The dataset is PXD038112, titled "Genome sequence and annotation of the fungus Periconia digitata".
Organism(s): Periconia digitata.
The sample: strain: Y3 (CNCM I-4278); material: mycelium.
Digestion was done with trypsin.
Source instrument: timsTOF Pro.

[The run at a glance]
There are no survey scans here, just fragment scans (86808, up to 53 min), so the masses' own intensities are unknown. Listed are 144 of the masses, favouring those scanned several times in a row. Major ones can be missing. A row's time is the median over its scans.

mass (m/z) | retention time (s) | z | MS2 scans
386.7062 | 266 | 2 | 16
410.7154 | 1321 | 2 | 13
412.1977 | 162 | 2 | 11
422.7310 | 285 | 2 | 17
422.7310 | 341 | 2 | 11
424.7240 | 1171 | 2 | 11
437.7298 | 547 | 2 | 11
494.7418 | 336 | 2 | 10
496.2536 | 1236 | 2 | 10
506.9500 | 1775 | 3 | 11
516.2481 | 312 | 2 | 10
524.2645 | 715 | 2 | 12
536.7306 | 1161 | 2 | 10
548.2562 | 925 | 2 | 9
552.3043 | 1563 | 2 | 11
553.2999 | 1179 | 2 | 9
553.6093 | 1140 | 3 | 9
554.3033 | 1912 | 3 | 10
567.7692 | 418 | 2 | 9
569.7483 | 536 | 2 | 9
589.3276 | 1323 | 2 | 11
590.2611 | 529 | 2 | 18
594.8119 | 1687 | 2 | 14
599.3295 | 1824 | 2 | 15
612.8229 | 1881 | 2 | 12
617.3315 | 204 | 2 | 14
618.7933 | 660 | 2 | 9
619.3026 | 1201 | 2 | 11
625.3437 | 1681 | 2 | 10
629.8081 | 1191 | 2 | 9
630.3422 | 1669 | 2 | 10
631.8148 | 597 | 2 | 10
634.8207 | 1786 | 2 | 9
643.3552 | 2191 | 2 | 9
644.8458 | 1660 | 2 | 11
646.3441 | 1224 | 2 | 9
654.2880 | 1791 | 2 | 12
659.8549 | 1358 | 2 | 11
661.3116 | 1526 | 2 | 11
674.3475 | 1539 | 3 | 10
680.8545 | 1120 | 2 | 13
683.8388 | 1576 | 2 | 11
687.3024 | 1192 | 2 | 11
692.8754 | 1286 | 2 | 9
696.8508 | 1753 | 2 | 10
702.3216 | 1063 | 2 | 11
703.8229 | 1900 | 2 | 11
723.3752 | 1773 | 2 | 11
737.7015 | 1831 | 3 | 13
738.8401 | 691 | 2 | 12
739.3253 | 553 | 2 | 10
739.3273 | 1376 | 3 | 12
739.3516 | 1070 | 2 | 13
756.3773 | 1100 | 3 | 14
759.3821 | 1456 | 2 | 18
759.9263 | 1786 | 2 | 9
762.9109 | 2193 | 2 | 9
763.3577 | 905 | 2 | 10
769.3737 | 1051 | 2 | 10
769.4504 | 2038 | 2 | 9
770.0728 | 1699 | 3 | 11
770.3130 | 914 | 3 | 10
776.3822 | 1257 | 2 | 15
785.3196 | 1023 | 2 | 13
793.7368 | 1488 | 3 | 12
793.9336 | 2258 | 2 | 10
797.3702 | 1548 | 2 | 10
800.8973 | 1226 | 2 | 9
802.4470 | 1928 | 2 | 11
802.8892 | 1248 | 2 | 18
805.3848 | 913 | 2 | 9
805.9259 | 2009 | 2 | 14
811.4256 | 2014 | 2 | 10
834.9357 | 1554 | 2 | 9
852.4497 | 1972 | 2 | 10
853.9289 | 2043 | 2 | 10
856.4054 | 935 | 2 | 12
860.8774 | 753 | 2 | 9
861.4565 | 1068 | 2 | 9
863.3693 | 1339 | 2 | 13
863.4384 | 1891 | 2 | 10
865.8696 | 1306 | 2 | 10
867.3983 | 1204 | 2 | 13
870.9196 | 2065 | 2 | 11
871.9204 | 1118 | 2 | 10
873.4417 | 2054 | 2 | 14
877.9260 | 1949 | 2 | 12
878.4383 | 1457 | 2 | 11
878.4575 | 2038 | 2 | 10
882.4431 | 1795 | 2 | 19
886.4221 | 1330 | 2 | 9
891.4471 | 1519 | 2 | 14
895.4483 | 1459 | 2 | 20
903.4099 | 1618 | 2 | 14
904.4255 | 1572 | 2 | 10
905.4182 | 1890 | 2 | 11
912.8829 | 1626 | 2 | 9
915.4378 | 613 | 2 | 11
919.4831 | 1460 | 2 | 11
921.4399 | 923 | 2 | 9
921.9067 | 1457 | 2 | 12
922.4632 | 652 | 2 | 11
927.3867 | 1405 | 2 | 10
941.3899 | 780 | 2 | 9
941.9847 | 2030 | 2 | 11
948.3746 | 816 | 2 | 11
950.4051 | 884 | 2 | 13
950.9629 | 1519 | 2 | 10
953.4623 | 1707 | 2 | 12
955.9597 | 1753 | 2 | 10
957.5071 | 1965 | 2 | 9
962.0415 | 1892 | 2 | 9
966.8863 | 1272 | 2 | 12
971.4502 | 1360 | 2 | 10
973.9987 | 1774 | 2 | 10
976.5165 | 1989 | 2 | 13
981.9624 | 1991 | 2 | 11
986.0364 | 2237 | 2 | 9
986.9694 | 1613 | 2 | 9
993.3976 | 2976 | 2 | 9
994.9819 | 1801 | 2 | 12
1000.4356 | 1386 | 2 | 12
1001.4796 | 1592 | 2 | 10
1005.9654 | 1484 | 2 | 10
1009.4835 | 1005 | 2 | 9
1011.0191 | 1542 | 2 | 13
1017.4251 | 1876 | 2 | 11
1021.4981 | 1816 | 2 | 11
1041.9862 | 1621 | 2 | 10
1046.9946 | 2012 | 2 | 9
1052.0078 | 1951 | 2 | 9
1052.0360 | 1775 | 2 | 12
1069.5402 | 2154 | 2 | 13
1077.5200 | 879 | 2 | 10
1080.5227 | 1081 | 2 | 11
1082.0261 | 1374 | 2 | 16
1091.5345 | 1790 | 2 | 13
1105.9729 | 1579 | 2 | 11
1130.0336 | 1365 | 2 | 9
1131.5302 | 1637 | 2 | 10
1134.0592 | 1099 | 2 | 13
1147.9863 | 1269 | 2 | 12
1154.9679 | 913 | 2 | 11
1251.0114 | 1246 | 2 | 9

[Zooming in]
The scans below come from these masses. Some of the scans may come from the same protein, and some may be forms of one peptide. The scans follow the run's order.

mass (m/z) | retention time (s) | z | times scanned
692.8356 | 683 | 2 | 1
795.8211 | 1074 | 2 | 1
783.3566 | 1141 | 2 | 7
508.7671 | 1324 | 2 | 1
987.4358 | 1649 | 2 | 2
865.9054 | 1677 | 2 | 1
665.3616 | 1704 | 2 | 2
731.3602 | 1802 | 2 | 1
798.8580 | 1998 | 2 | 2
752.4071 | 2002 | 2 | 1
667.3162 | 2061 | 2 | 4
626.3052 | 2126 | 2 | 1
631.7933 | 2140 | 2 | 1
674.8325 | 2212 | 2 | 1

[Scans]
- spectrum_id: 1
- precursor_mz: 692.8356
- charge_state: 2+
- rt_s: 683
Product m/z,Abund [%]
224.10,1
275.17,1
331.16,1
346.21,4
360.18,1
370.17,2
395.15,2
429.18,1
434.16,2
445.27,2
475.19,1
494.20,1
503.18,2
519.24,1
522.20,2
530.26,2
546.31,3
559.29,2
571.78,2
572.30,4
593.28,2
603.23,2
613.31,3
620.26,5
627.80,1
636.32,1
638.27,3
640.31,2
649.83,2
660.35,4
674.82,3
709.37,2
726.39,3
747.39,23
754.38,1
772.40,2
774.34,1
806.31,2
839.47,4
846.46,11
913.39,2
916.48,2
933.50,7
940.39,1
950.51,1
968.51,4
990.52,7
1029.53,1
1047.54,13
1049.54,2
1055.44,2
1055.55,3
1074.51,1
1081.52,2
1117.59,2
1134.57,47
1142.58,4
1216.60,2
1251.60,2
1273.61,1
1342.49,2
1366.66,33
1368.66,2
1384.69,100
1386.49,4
Potential peptides: {"SYSGGSVSNTVAAGK": "99%"}
Source protein: Carboxypeptidase (PDIGIT_LOCUS9668, A0A9W4UIF6)
Fragment annotation: 275.17 (y3); 346.21 (y4); 445.27 (y5); 546.31 (y6); 660.35 (y7); 747.39 (y8); 846.46 (y9); 933.50 (y10); 990.52 (y11); 1047.54 (y12); 1134.57 (y13); 395.15 (b4); 638.27 (b7); 940.39 (b10); 916.48 (y10-NH3); 1029.53 (y12-H2O); 559.29 (y13-NH3++); 640.31 (y14-H2O++); 434.16 (b5-H2O); 620.26 (b7-H2O)

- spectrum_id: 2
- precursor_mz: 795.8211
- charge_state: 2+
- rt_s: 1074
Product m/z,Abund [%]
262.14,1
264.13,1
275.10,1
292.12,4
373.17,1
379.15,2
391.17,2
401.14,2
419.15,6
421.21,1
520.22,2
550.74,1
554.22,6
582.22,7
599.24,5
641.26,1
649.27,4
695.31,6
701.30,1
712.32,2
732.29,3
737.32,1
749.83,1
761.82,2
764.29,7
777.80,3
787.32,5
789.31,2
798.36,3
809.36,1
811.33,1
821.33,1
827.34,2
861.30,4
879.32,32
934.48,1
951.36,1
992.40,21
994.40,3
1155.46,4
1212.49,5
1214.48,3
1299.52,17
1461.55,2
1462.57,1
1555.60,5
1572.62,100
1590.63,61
Potential peptides: {"QYSGYLDDEEEDK": "99%"}
Source protein: Carboxypeptidase (PDIGIT_LOCUS9668, A0A9W4UIF6)
Fragment annotation: 262.14 (y2); 520.22 (y4); 649.27 (y5); 764.29 (y6); 879.32 (y7); 992.40 (y8); 1155.46 (y9); 1212.49 (y10); 1299.52 (y11); 1462.57 (y12); 292.12 (b2); 379.15 (b3); 599.24 (b5); 712.32 (b6); 827.34 (b7); 373.17 (y3-H2O); 861.30 (y7-H2O); 641.26 (y11-H2O++); 275.10 (b2-NH3); 419.15 (b4-NH3); 582.22 (b5-NH3); 695.31 (b6-NH3); 264.13 (a2); 787.32 (prec-NH3++); 1590.63 (prec)

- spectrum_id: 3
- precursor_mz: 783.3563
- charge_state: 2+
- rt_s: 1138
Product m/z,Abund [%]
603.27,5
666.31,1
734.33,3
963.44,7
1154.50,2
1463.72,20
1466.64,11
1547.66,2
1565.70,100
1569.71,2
Potential peptides: {"VPYDQPEASSDMVK": "60%"}
Source protein: Carboxypeptidase (PDIGIT_LOCUS9668, A0A9W4UIF6), if the peptide is right
Fragment annotation: 666.31 (y6); 963.44 (y9); 1466.64 (y13); 603.27 (b5)

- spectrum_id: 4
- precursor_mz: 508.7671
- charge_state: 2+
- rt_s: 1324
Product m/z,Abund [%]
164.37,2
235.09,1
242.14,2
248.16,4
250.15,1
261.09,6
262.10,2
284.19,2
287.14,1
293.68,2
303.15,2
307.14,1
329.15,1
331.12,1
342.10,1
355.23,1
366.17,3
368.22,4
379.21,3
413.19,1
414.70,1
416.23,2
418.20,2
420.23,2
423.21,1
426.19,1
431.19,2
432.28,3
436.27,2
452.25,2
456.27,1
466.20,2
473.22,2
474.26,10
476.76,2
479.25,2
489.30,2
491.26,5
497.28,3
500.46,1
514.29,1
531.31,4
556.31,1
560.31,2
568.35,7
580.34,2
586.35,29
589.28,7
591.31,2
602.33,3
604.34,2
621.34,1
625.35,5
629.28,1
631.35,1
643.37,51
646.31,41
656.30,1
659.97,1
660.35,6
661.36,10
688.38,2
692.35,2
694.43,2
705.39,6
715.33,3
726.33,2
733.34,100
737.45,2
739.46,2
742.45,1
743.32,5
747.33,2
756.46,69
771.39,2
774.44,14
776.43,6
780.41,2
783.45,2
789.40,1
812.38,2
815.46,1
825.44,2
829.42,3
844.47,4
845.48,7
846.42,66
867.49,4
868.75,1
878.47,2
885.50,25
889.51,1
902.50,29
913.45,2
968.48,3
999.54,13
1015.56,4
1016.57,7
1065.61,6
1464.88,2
Potential peptides: {"MELGPGAITK": "99%"}
Source protein: Carboxypeptidase (PDIGIT_LOCUS9668, A0A9W4UIF6)
Fragment annotation: 248.16 (y2); 432.28 (y4); 489.30 (y5); 586.35 (y6); 293.68 (y6++); 643.37 (y7); 756.46 (y8); 885.50 (y9); 261.09 (b2); 431.19 (b4); 656.30 (b7); 568.35 (y6-H2O); 625.35 (y7-H2O); 867.49 (y9-H2O)

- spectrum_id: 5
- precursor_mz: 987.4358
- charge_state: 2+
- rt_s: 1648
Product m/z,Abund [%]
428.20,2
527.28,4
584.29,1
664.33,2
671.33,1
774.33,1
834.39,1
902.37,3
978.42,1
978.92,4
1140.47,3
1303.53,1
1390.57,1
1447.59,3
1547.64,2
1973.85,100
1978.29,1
Potential peptides: {"AVGAEVGSYDSC[+57.0215]NFDINR": "90%"}
Source protein: Carboxypeptidase (PDIGIT_LOCUS9668, A0A9W4UIF6)
Fragment annotation: 664.33 (y5); 1140.47 (y9); 1303.53 (y10); 1390.57 (y11); 1447.59 (y12); 902.37 (y16++); 428.20 (b5); 527.28 (b6); 584.29 (b7); 671.33 (b8); 834.39 (b9); 978.42 (prec-H2O++); 978.92 (prec-NH3++); 1973.85 (prec)

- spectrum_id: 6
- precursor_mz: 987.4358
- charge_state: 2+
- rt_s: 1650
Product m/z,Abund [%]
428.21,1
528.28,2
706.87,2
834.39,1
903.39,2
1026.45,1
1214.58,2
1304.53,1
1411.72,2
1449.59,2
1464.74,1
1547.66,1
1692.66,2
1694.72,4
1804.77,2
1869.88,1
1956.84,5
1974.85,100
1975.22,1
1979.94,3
Potential peptides: {"AVGAEVGSYDSC[+57.0215]NFDINR": "60%"}
Source protein: Carboxypeptidase (PDIGIT_LOCUS9668, A0A9W4UIF6), if the peptide is right
Fragment annotation: 428.21 (b5); 834.39 (b9)

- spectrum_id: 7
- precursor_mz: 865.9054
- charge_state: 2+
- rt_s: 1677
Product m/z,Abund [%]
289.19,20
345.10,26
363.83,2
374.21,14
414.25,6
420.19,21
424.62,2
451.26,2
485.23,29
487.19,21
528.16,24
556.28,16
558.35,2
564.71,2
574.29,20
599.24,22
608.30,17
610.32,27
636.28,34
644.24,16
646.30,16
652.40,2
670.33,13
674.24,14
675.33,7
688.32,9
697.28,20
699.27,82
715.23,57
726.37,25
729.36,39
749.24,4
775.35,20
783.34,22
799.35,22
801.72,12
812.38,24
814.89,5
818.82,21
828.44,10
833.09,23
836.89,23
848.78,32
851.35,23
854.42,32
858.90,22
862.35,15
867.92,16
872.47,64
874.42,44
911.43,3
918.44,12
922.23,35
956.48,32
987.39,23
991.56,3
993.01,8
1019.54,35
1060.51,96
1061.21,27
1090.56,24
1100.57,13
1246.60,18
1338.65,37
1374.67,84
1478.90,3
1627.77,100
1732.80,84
Potential peptides: {"GADIQSVWVENAQGEK": "90%"}
Source protein: Carboxypeptidase (PDIGIT_LOCUS9668, A0A9W4UIF6)
Fragment annotation: 646.30 (y6); 775.35 (y7); 874.42 (y8); 1060.51 (y9); 1246.60 (y11); 1374.67 (y12); 485.23 (b5); 956.48 (b9)

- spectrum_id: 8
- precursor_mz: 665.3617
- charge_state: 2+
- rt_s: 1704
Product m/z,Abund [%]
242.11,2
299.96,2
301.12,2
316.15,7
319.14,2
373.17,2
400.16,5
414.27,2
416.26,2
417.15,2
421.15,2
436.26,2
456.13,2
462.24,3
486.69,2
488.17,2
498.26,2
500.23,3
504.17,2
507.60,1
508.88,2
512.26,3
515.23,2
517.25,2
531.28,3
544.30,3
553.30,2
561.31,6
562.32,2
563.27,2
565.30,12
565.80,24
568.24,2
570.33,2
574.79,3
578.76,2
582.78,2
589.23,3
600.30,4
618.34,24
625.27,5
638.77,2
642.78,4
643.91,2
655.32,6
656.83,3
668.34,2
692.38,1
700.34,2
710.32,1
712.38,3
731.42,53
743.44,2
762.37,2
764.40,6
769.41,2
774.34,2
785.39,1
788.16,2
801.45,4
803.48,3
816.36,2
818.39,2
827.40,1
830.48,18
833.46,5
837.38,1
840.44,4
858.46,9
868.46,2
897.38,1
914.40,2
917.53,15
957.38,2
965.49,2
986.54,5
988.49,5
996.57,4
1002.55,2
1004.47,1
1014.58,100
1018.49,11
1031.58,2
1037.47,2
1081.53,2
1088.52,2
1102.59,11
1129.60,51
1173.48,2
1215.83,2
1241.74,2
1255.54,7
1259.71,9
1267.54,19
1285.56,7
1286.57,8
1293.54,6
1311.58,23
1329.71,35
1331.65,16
Potential peptides: {"TVDPSVLGVDTVK": "99%"}
Source protein: Carboxypeptidase (PDIGIT_LOCUS9668, A0A9W4UIF6)
Fragment annotation: 462.24 (y4); 561.31 (y5); 618.34 (y6); 731.42 (y7); 830.48 (y8); 917.53 (y9); 1014.58 (y10); 1129.60 (y11); 565.30 (y11++); 316.15 (b3); 500.23 (b5); 712.38 (b7); 769.41 (b8); 868.46 (b9); 544.30 (y5-NH3); 996.57 (y10-H2O); 965.49 (b10-H2O); 1329.71 (prec); 373.17 (int GVDT)
Another precursor seems to contribute: AELC[+57.0215]DIDVAAVR/2 at m/z 666.33, with 416.26 (y4); 743.44 (y7); 858.46 (y8); 1018.49 (y9)

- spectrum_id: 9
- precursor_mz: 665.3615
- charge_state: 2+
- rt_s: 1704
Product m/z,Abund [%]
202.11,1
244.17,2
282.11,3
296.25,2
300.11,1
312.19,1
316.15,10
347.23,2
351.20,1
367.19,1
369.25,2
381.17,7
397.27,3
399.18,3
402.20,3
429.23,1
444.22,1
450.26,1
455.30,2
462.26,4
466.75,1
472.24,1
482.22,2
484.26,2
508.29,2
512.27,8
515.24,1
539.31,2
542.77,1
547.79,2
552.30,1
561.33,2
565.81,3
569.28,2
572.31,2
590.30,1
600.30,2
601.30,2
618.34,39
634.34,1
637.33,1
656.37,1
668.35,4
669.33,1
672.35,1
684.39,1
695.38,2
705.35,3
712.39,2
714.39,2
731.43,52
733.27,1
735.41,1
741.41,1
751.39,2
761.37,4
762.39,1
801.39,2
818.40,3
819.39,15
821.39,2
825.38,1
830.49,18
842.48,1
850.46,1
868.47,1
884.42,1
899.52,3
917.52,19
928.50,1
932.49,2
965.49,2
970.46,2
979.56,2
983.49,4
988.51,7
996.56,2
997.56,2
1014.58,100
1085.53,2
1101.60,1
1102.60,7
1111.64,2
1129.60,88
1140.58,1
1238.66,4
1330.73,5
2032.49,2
The same precursor as scan 8 and at about the same time. The peaks in common include that scan's y4, y5, y6, y7, y8, y9, y10 and y11.
Potential peptides: {"TVDPSVLGVDTVK": "99%"}
Source protein: Carboxypeptidase (PDIGIT_LOCUS9668, A0A9W4UIF6)
Fragment annotation: 347.23 (y3); 462.26 (y4); 561.33 (y5); 618.34 (y6); 731.43 (y7); 830.49 (y8); 917.52 (y9); 1014.58 (y10); 1129.60 (y11); 316.15 (b3); 712.39 (b7); 868.47 (b9); 983.49 (b10); 714.39 (y7-NH3); 899.52 (y9-H2O); 450.26 (y9-H2O++); 996.56 (y10-H2O); 997.56 (y10-NH3); 482.22 (b5-H2O); 751.39 (b8-H2O); 850.46 (b9-H2O); 965.49 (b10-H2O); 684.39 (a7); 656.37 (prec-H2O++); 369.25 (int VLGV); 399.18 (int VDPS)

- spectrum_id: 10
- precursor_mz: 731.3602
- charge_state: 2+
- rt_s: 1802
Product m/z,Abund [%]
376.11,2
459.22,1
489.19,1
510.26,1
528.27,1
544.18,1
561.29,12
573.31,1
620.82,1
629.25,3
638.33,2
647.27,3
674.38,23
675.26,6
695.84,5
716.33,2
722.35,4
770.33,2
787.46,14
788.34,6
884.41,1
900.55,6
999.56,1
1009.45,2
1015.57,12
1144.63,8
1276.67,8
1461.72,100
Potential peptides: {"ADMEDLLLGGDGKK": "99%"}
Source protein: Carboxypeptidase (PDIGIT_LOCUS9668, A0A9W4UIF6)
Fragment annotation: 561.29 (y6); 674.38 (y7); 787.46 (y8); 900.55 (y9); 1015.57 (y10); 638.33 (y12++); 695.84 (y13++); 675.26 (b6); 788.34 (b7); 770.33 (b7-H2O); 647.27 (a6); 722.35 (prec-H2O++); 1461.72 (prec); 376.11 (int DME)

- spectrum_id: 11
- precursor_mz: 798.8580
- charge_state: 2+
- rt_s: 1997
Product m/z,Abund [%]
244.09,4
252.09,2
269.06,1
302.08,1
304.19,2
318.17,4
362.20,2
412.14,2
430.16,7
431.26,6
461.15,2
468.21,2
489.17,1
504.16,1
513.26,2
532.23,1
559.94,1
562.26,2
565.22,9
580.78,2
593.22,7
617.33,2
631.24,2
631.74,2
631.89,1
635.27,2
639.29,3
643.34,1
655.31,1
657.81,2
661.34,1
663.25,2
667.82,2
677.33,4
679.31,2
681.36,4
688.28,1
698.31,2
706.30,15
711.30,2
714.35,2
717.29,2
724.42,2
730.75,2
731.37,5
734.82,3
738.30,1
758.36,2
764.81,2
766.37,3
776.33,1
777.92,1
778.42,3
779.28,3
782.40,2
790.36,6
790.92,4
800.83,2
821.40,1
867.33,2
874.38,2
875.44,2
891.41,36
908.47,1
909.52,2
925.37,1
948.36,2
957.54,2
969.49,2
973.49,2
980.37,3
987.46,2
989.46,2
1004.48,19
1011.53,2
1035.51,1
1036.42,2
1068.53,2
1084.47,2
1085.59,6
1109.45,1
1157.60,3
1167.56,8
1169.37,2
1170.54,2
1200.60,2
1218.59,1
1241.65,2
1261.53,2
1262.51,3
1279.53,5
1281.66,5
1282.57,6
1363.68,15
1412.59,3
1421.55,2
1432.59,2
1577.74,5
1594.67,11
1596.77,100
Potential peptides: {"AGDADYIC[+57.0215]NWLGNK": "99%"}
Source protein: Carboxypeptidase (PDIGIT_LOCUS9668, A0A9W4UIF6)
Fragment annotation: 318.17 (y3); 431.26 (y4); 617.33 (y5); 731.37 (y6); 891.41 (y7); 1004.48 (y8); 1167.56 (y9); 1282.57 (y10); 677.33 (y11++); 734.82 (y12++); 244.09 (b3); 430.16 (b5); 593.22 (b6); 706.30 (b7); 980.37 (b9); 1279.53 (b11); 714.35 (y6-NH3); 874.38 (y7-NH3); 987.46 (y8-NH3); 412.14 (b5-H2O); 688.28 (b7-H2O); 1261.53 (b11-H2O); 1262.51 (b11-NH3); 1432.59 (b13-H2O); 565.22 (a6); 461.15 (int C[+57.0215]NW)

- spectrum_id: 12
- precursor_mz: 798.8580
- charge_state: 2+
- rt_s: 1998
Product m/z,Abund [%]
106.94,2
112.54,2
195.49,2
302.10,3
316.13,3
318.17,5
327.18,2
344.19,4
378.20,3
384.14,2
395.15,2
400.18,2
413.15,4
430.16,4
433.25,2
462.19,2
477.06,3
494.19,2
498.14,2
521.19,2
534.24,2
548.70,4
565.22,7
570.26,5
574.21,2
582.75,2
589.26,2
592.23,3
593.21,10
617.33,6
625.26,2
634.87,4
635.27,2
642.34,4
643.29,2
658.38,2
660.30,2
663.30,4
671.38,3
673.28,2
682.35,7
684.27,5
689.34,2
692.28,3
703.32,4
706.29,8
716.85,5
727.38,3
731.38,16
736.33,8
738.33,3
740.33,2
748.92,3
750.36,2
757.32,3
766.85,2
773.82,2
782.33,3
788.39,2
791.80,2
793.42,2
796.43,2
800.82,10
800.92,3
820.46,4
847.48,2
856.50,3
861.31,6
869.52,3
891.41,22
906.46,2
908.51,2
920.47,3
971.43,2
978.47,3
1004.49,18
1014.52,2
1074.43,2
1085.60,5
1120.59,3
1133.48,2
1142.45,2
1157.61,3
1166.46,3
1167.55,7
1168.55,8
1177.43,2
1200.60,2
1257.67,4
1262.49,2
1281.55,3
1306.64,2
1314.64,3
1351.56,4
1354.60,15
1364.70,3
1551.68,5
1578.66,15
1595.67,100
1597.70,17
Same precursor as scan 11 and at about the same time. The peaks in common include scan 11's b6, b7, y3, y5, y6, y7, y8 and y9.
Potential peptides: {"AGDADYIC[+57.0215]NWLGNK": "99%"}
Source protein: Carboxypeptidase (PDIGIT_LOCUS9668, A0A9W4UIF6)
Fragment annotation: 318.17 (y3); 617.33 (y5); 731.38 (y6); 891.41 (y7); 1004.49 (y8); 1167.55 (y9); 430.16 (b5); 593.21 (b6); 706.29 (b7); 1166.46 (b10); 1262.49 (b11-NH3); 565.22 (a6); 302.10 (int DAD); 1168.55 (y9 isotope)

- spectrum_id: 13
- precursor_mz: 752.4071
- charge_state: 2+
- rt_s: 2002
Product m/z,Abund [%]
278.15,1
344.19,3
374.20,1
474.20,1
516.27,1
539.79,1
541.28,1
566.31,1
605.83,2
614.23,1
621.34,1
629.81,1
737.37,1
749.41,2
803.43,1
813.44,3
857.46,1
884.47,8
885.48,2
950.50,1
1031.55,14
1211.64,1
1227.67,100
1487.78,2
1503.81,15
Potential peptides: {"YIPVFASEILSHK": "90%"}
Source protein: Carboxypeptidase (PDIGIT_LOCUS9668, A0A9W4UIF6)
Fragment annotation: 813.44 (y7); 884.47 (y8); 1031.55 (y9); 516.27 (y9++); 1227.67 (y11); 374.20 (b3); 605.83 (y11-NH3++); 1503.81 (prec); 344.19 (int PVF)

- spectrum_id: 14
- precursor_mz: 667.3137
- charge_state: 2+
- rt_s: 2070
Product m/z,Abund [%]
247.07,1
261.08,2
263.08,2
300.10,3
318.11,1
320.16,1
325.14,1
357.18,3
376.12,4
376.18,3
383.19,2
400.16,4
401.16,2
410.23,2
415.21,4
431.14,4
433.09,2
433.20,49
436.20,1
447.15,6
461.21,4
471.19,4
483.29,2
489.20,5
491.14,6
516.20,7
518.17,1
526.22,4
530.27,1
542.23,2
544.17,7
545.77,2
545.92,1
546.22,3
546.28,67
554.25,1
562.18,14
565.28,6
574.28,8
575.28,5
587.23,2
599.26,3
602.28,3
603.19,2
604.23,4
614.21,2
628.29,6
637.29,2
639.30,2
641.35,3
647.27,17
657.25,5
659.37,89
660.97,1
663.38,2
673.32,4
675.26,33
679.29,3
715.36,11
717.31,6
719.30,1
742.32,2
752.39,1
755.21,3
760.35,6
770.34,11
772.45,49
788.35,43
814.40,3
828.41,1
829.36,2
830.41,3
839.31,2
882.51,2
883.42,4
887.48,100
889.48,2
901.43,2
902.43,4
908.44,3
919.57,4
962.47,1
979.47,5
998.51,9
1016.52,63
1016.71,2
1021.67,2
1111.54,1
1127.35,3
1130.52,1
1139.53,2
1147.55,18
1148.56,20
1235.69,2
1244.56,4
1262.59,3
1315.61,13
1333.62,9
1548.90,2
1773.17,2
Compared with scan 10, the neutral mass is about 128.09 Da lighter. Shared peaks include that scan's b6 and b7. Moved by the same mass: that scan's y6 to 433.20 (y5 here), y7 to 546.28 (y6 here), y8 to 659.37 (y7 here), y9 to 772.45 (y8 here), y10 to 887.48 (y9 here).
Potential peptides: {"ADMEDLLLGGDGK": "99%"}
Source protein: Carboxypeptidase (PDIGIT_LOCUS9668, A0A9W4UIF6)
Fragment annotation: 376.18 (y4); 433.20 (y5); 546.28 (y6); 659.37 (y7); 772.45 (y8); 887.48 (y9); 1016.52 (y10); 1147.55 (y11); 574.28 (y11++); 1262.59 (y12); 318.11 (b3); 447.15 (b4); 562.18 (b5); 675.26 (b6); 788.35 (b7); 901.43 (b8); 1130.52 (b11); 641.35 (y7-H2O); 998.51 (y10-H2O); 565.28 (y11-H2O++); 1244.56 (y12-H2O); 300.10 (b3-H2O); 544.17 (b5-H2O); 657.25 (b6-H2O); 770.34 (b7-H2O); 883.42 (b8-H2O); 647.27 (a6); 760.35 (a7); 1333.62 (prec); 376.12 (int DME); 491.14 (int DMED); 1148.56 (y11 isotope)

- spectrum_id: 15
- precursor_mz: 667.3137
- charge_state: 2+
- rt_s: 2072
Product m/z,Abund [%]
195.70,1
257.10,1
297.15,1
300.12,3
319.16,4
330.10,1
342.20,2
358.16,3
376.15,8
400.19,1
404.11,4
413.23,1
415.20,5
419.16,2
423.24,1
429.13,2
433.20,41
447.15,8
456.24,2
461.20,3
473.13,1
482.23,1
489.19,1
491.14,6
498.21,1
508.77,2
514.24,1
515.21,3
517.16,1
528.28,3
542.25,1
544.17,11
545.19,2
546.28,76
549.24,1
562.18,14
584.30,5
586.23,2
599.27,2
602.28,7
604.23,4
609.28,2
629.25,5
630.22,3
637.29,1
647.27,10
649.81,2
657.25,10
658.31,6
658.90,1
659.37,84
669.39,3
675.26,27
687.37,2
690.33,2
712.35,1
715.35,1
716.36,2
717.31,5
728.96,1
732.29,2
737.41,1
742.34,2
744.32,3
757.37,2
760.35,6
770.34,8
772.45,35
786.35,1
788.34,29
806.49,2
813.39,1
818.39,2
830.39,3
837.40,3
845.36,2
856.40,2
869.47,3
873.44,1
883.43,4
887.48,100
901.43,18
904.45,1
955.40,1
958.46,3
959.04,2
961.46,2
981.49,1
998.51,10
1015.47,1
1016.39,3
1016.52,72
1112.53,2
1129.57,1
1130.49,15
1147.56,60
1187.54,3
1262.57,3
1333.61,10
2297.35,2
The same precursor as scan 14 and at about the same time. The peaks in common include scan 14's y5, y6, y7, y8, y9, y10, y11 and y12.
Potential peptides: {"ADMEDLLLGGDGK": "99%"}
Source protein: Carboxypeptidase (PDIGIT_LOCUS9668, A0A9W4UIF6)
Fragment annotation: 319.16 (y3); 433.20 (y5); 546.28 (y6); 659.37 (y7); 772.45 (y8); 887.48 (y9); 1016.52 (y10); 508.77 (y10++); 1147.56 (y11); 1262.57 (y12); 447.15 (b4); 562.18 (b5); 675.26 (b6); 788.34 (b7); 901.43 (b8); 958.46 (b9); 1015.47 (b10); 1130.49 (b11); 415.20 (y5-H2O); 528.28 (y6-H2O); 869.47 (y9-H2O); 998.51 (y10-H2O); 544.17 (b5-H2O); 657.25 (b6-H2O); 770.34 (b7-H2O); 883.43 (b8-H2O); 419.16 (a4); 647.27 (a6); 760.35 (a7); 658.31 (prec-H2O++); 1333.61 (prec); 358.16 (int EDL); 491.14 (int DMED)

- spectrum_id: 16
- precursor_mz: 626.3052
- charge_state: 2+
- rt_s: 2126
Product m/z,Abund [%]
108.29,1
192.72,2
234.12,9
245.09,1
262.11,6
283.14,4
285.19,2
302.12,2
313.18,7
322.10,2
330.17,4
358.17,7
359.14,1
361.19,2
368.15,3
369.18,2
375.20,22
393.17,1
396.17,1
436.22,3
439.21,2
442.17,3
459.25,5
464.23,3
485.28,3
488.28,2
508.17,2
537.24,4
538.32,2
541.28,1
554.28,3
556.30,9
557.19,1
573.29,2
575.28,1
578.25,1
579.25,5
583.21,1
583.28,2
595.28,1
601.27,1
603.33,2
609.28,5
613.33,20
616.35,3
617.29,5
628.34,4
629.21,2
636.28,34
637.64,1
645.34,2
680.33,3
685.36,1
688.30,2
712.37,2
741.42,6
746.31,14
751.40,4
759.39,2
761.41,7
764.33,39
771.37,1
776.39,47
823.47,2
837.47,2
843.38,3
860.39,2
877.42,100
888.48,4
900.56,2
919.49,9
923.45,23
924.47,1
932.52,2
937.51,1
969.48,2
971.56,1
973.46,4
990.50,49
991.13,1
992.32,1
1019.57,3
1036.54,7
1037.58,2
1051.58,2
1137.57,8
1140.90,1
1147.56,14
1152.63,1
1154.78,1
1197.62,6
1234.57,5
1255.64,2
Potential peptides: {"NFLLQGDWMK": "99%"}
Source protein: Carboxypeptidase (PDIGIT_LOCUS9668, A0A9W4UIF6)
Fragment annotation: 464.23 (y3); 579.25 (y4); 636.28 (y5); 764.33 (y6); 877.42 (y7); 439.21 (y7++); 990.50 (y8); 1137.57 (y9); 262.11 (b2); 375.20 (b3); 488.28 (b4); 616.35 (b5); 746.31 (y6-H2O); 860.39 (y7-NH3); 973.46 (y8-NH3); 245.09 (b2-NH3); 358.17 (b3-NH3); 771.37 (b7-NH3); 234.12 (a2)

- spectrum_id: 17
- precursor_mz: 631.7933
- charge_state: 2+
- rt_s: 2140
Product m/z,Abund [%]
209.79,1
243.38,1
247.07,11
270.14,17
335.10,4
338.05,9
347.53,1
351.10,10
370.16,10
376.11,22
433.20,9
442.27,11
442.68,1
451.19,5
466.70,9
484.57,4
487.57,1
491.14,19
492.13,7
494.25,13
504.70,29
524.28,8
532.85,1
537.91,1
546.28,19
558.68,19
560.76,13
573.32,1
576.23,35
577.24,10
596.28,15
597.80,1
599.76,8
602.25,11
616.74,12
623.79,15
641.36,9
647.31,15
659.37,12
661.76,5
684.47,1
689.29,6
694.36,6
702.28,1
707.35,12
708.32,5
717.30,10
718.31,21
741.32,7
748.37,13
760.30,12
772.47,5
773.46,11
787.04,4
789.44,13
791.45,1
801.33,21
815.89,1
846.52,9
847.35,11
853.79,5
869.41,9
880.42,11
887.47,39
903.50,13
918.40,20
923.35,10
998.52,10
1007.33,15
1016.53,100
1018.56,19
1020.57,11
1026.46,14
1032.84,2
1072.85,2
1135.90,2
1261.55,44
Against scan 14, the neutral mass is about 71.04 Da lighter. The peaks in common include that scan's y5, y6, y7, y9 and y10. Shifted by that mass: that scan's b3 to 247.07 (b2 here), b4 to 376.11 (b3 here), b5 to 491.14 (b4 here), b7 to 717.30 (b6 here).
Potential peptides: {"DMEDLLLGGDGK": "99%"}
Source protein: Carboxypeptidase (PDIGIT_LOCUS9668, A0A9W4UIF6)
Fragment annotation: 433.20 (y5); 546.28 (y6); 659.37 (y7); 887.47 (y9); 1016.53 (y10); 247.07 (b2); 376.11 (b3); 491.14 (b4); 717.30 (b6); 641.36 (y7-H2O); 998.52 (y10-H2O); 869.41 (b8-H2O)

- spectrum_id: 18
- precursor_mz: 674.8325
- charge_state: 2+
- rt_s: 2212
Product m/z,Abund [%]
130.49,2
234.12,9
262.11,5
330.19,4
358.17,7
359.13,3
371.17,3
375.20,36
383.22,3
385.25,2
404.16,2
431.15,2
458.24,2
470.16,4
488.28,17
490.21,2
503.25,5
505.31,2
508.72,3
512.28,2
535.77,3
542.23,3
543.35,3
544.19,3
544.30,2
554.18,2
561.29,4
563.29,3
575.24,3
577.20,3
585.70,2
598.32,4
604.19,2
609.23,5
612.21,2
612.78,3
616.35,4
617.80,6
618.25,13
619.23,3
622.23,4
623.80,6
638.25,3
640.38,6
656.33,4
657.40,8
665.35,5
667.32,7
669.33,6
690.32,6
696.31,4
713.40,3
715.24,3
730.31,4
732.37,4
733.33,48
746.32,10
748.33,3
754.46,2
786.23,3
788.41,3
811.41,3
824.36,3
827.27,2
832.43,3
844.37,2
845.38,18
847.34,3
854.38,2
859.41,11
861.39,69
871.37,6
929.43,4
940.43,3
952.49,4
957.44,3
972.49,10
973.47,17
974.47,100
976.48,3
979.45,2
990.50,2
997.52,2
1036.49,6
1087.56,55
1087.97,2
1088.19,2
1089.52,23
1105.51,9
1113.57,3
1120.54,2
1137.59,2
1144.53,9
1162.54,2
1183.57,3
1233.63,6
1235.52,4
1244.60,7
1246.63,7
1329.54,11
Compared with scan 16, the neutral mass is about 97.05 Da heavier. The peaks in common include that scan's b3, b4 and b5. Shifted by that mass: scan 16's y3 to 561.29 (y4 here), y5 to 733.33 (y6 here), y6 to 861.39 (y7 here), y8 to 1087.56 (y9 here).
Potential peptides: {"NFLLQGDWMKP": "99%"}
Source protein: Carboxypeptidase (PDIGIT_LOCUS9668, A0A9W4UIF6)
Fragment annotation: 561.29 (y4); 733.33 (y6); 861.39 (y7); 1087.56 (y9); 375.20 (b3); 488.28 (b4); 616.35 (b5); 788.41 (b7); 974.47 (b8); 1105.51 (b9); 1233.63 (b10); 358.17 (y6-H2O++); 844.37 (y7-NH3); 535.77 (y9-NH3++); 598.32 (b5-H2O); 656.33 (b6-NH3); 957.44 (b8-NH3); 234.12 (a2); 359.13 (int GDW)

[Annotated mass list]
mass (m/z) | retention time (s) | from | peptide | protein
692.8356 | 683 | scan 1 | SYSGGSVSNTVAAGK | Carboxypeptidase (A0A9W4UIF6)
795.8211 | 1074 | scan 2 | QYSGYLDDEEEDK | Carboxypeptidase (A0A9W4UIF6)
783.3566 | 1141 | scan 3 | VPYDQPEASSDMVK (uncertain) | Carboxypeptidase (A0A9W4UIF6), if the peptide is right
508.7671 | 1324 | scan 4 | MELGPGAITK | Carboxypeptidase (A0A9W4UIF6)
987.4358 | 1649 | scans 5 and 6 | AVGAEVGSYDSC[+57.0215]NFDINR | Carboxypeptidase (A0A9W4UIF6)
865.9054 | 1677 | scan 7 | GADIQSVWVENAQGEK | Carboxypeptidase (A0A9W4UIF6)
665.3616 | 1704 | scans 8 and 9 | TVDPSVLGVDTVK | Carboxypeptidase (A0A9W4UIF6)
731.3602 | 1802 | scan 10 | ADMEDLLLGGDGKK | Carboxypeptidase (A0A9W4UIF6)
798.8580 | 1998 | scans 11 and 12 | AGDADYIC[+57.0215]NWLGNK | Carboxypeptidase (A0A9W4UIF6)
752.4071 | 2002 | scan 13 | YIPVFASEILSHK | Carboxypeptidase (A0A9W4UIF6)
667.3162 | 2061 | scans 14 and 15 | ADMEDLLLGGDGK | Carboxypeptidase (A0A9W4UIF6)
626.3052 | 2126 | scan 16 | NFLLQGDWMK | Carboxypeptidase (A0A9W4UIF6)
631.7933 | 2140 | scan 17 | DMEDLLLGGDGK | Carboxypeptidase (A0A9W4UIF6)
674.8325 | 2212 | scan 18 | NFLLQGDWMKP | Carboxypeptidase (A0A9W4UIF6)

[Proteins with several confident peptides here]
- Scans 1, 2, 4, 5, 7, 8, 9, 10, 11, 12, 13, 14, 15, 16, 17 and 18: 13 peptides of Carboxypeptidase (PDIGIT_LOCUS9668, A0A9W4UIF6). These scans cover residues 98-113, 130-155, 191-200, 229-243, 275-287, 411-439, 457-470 and 487-500 of its 544 residues. Scans 3 and 6 may belong here too.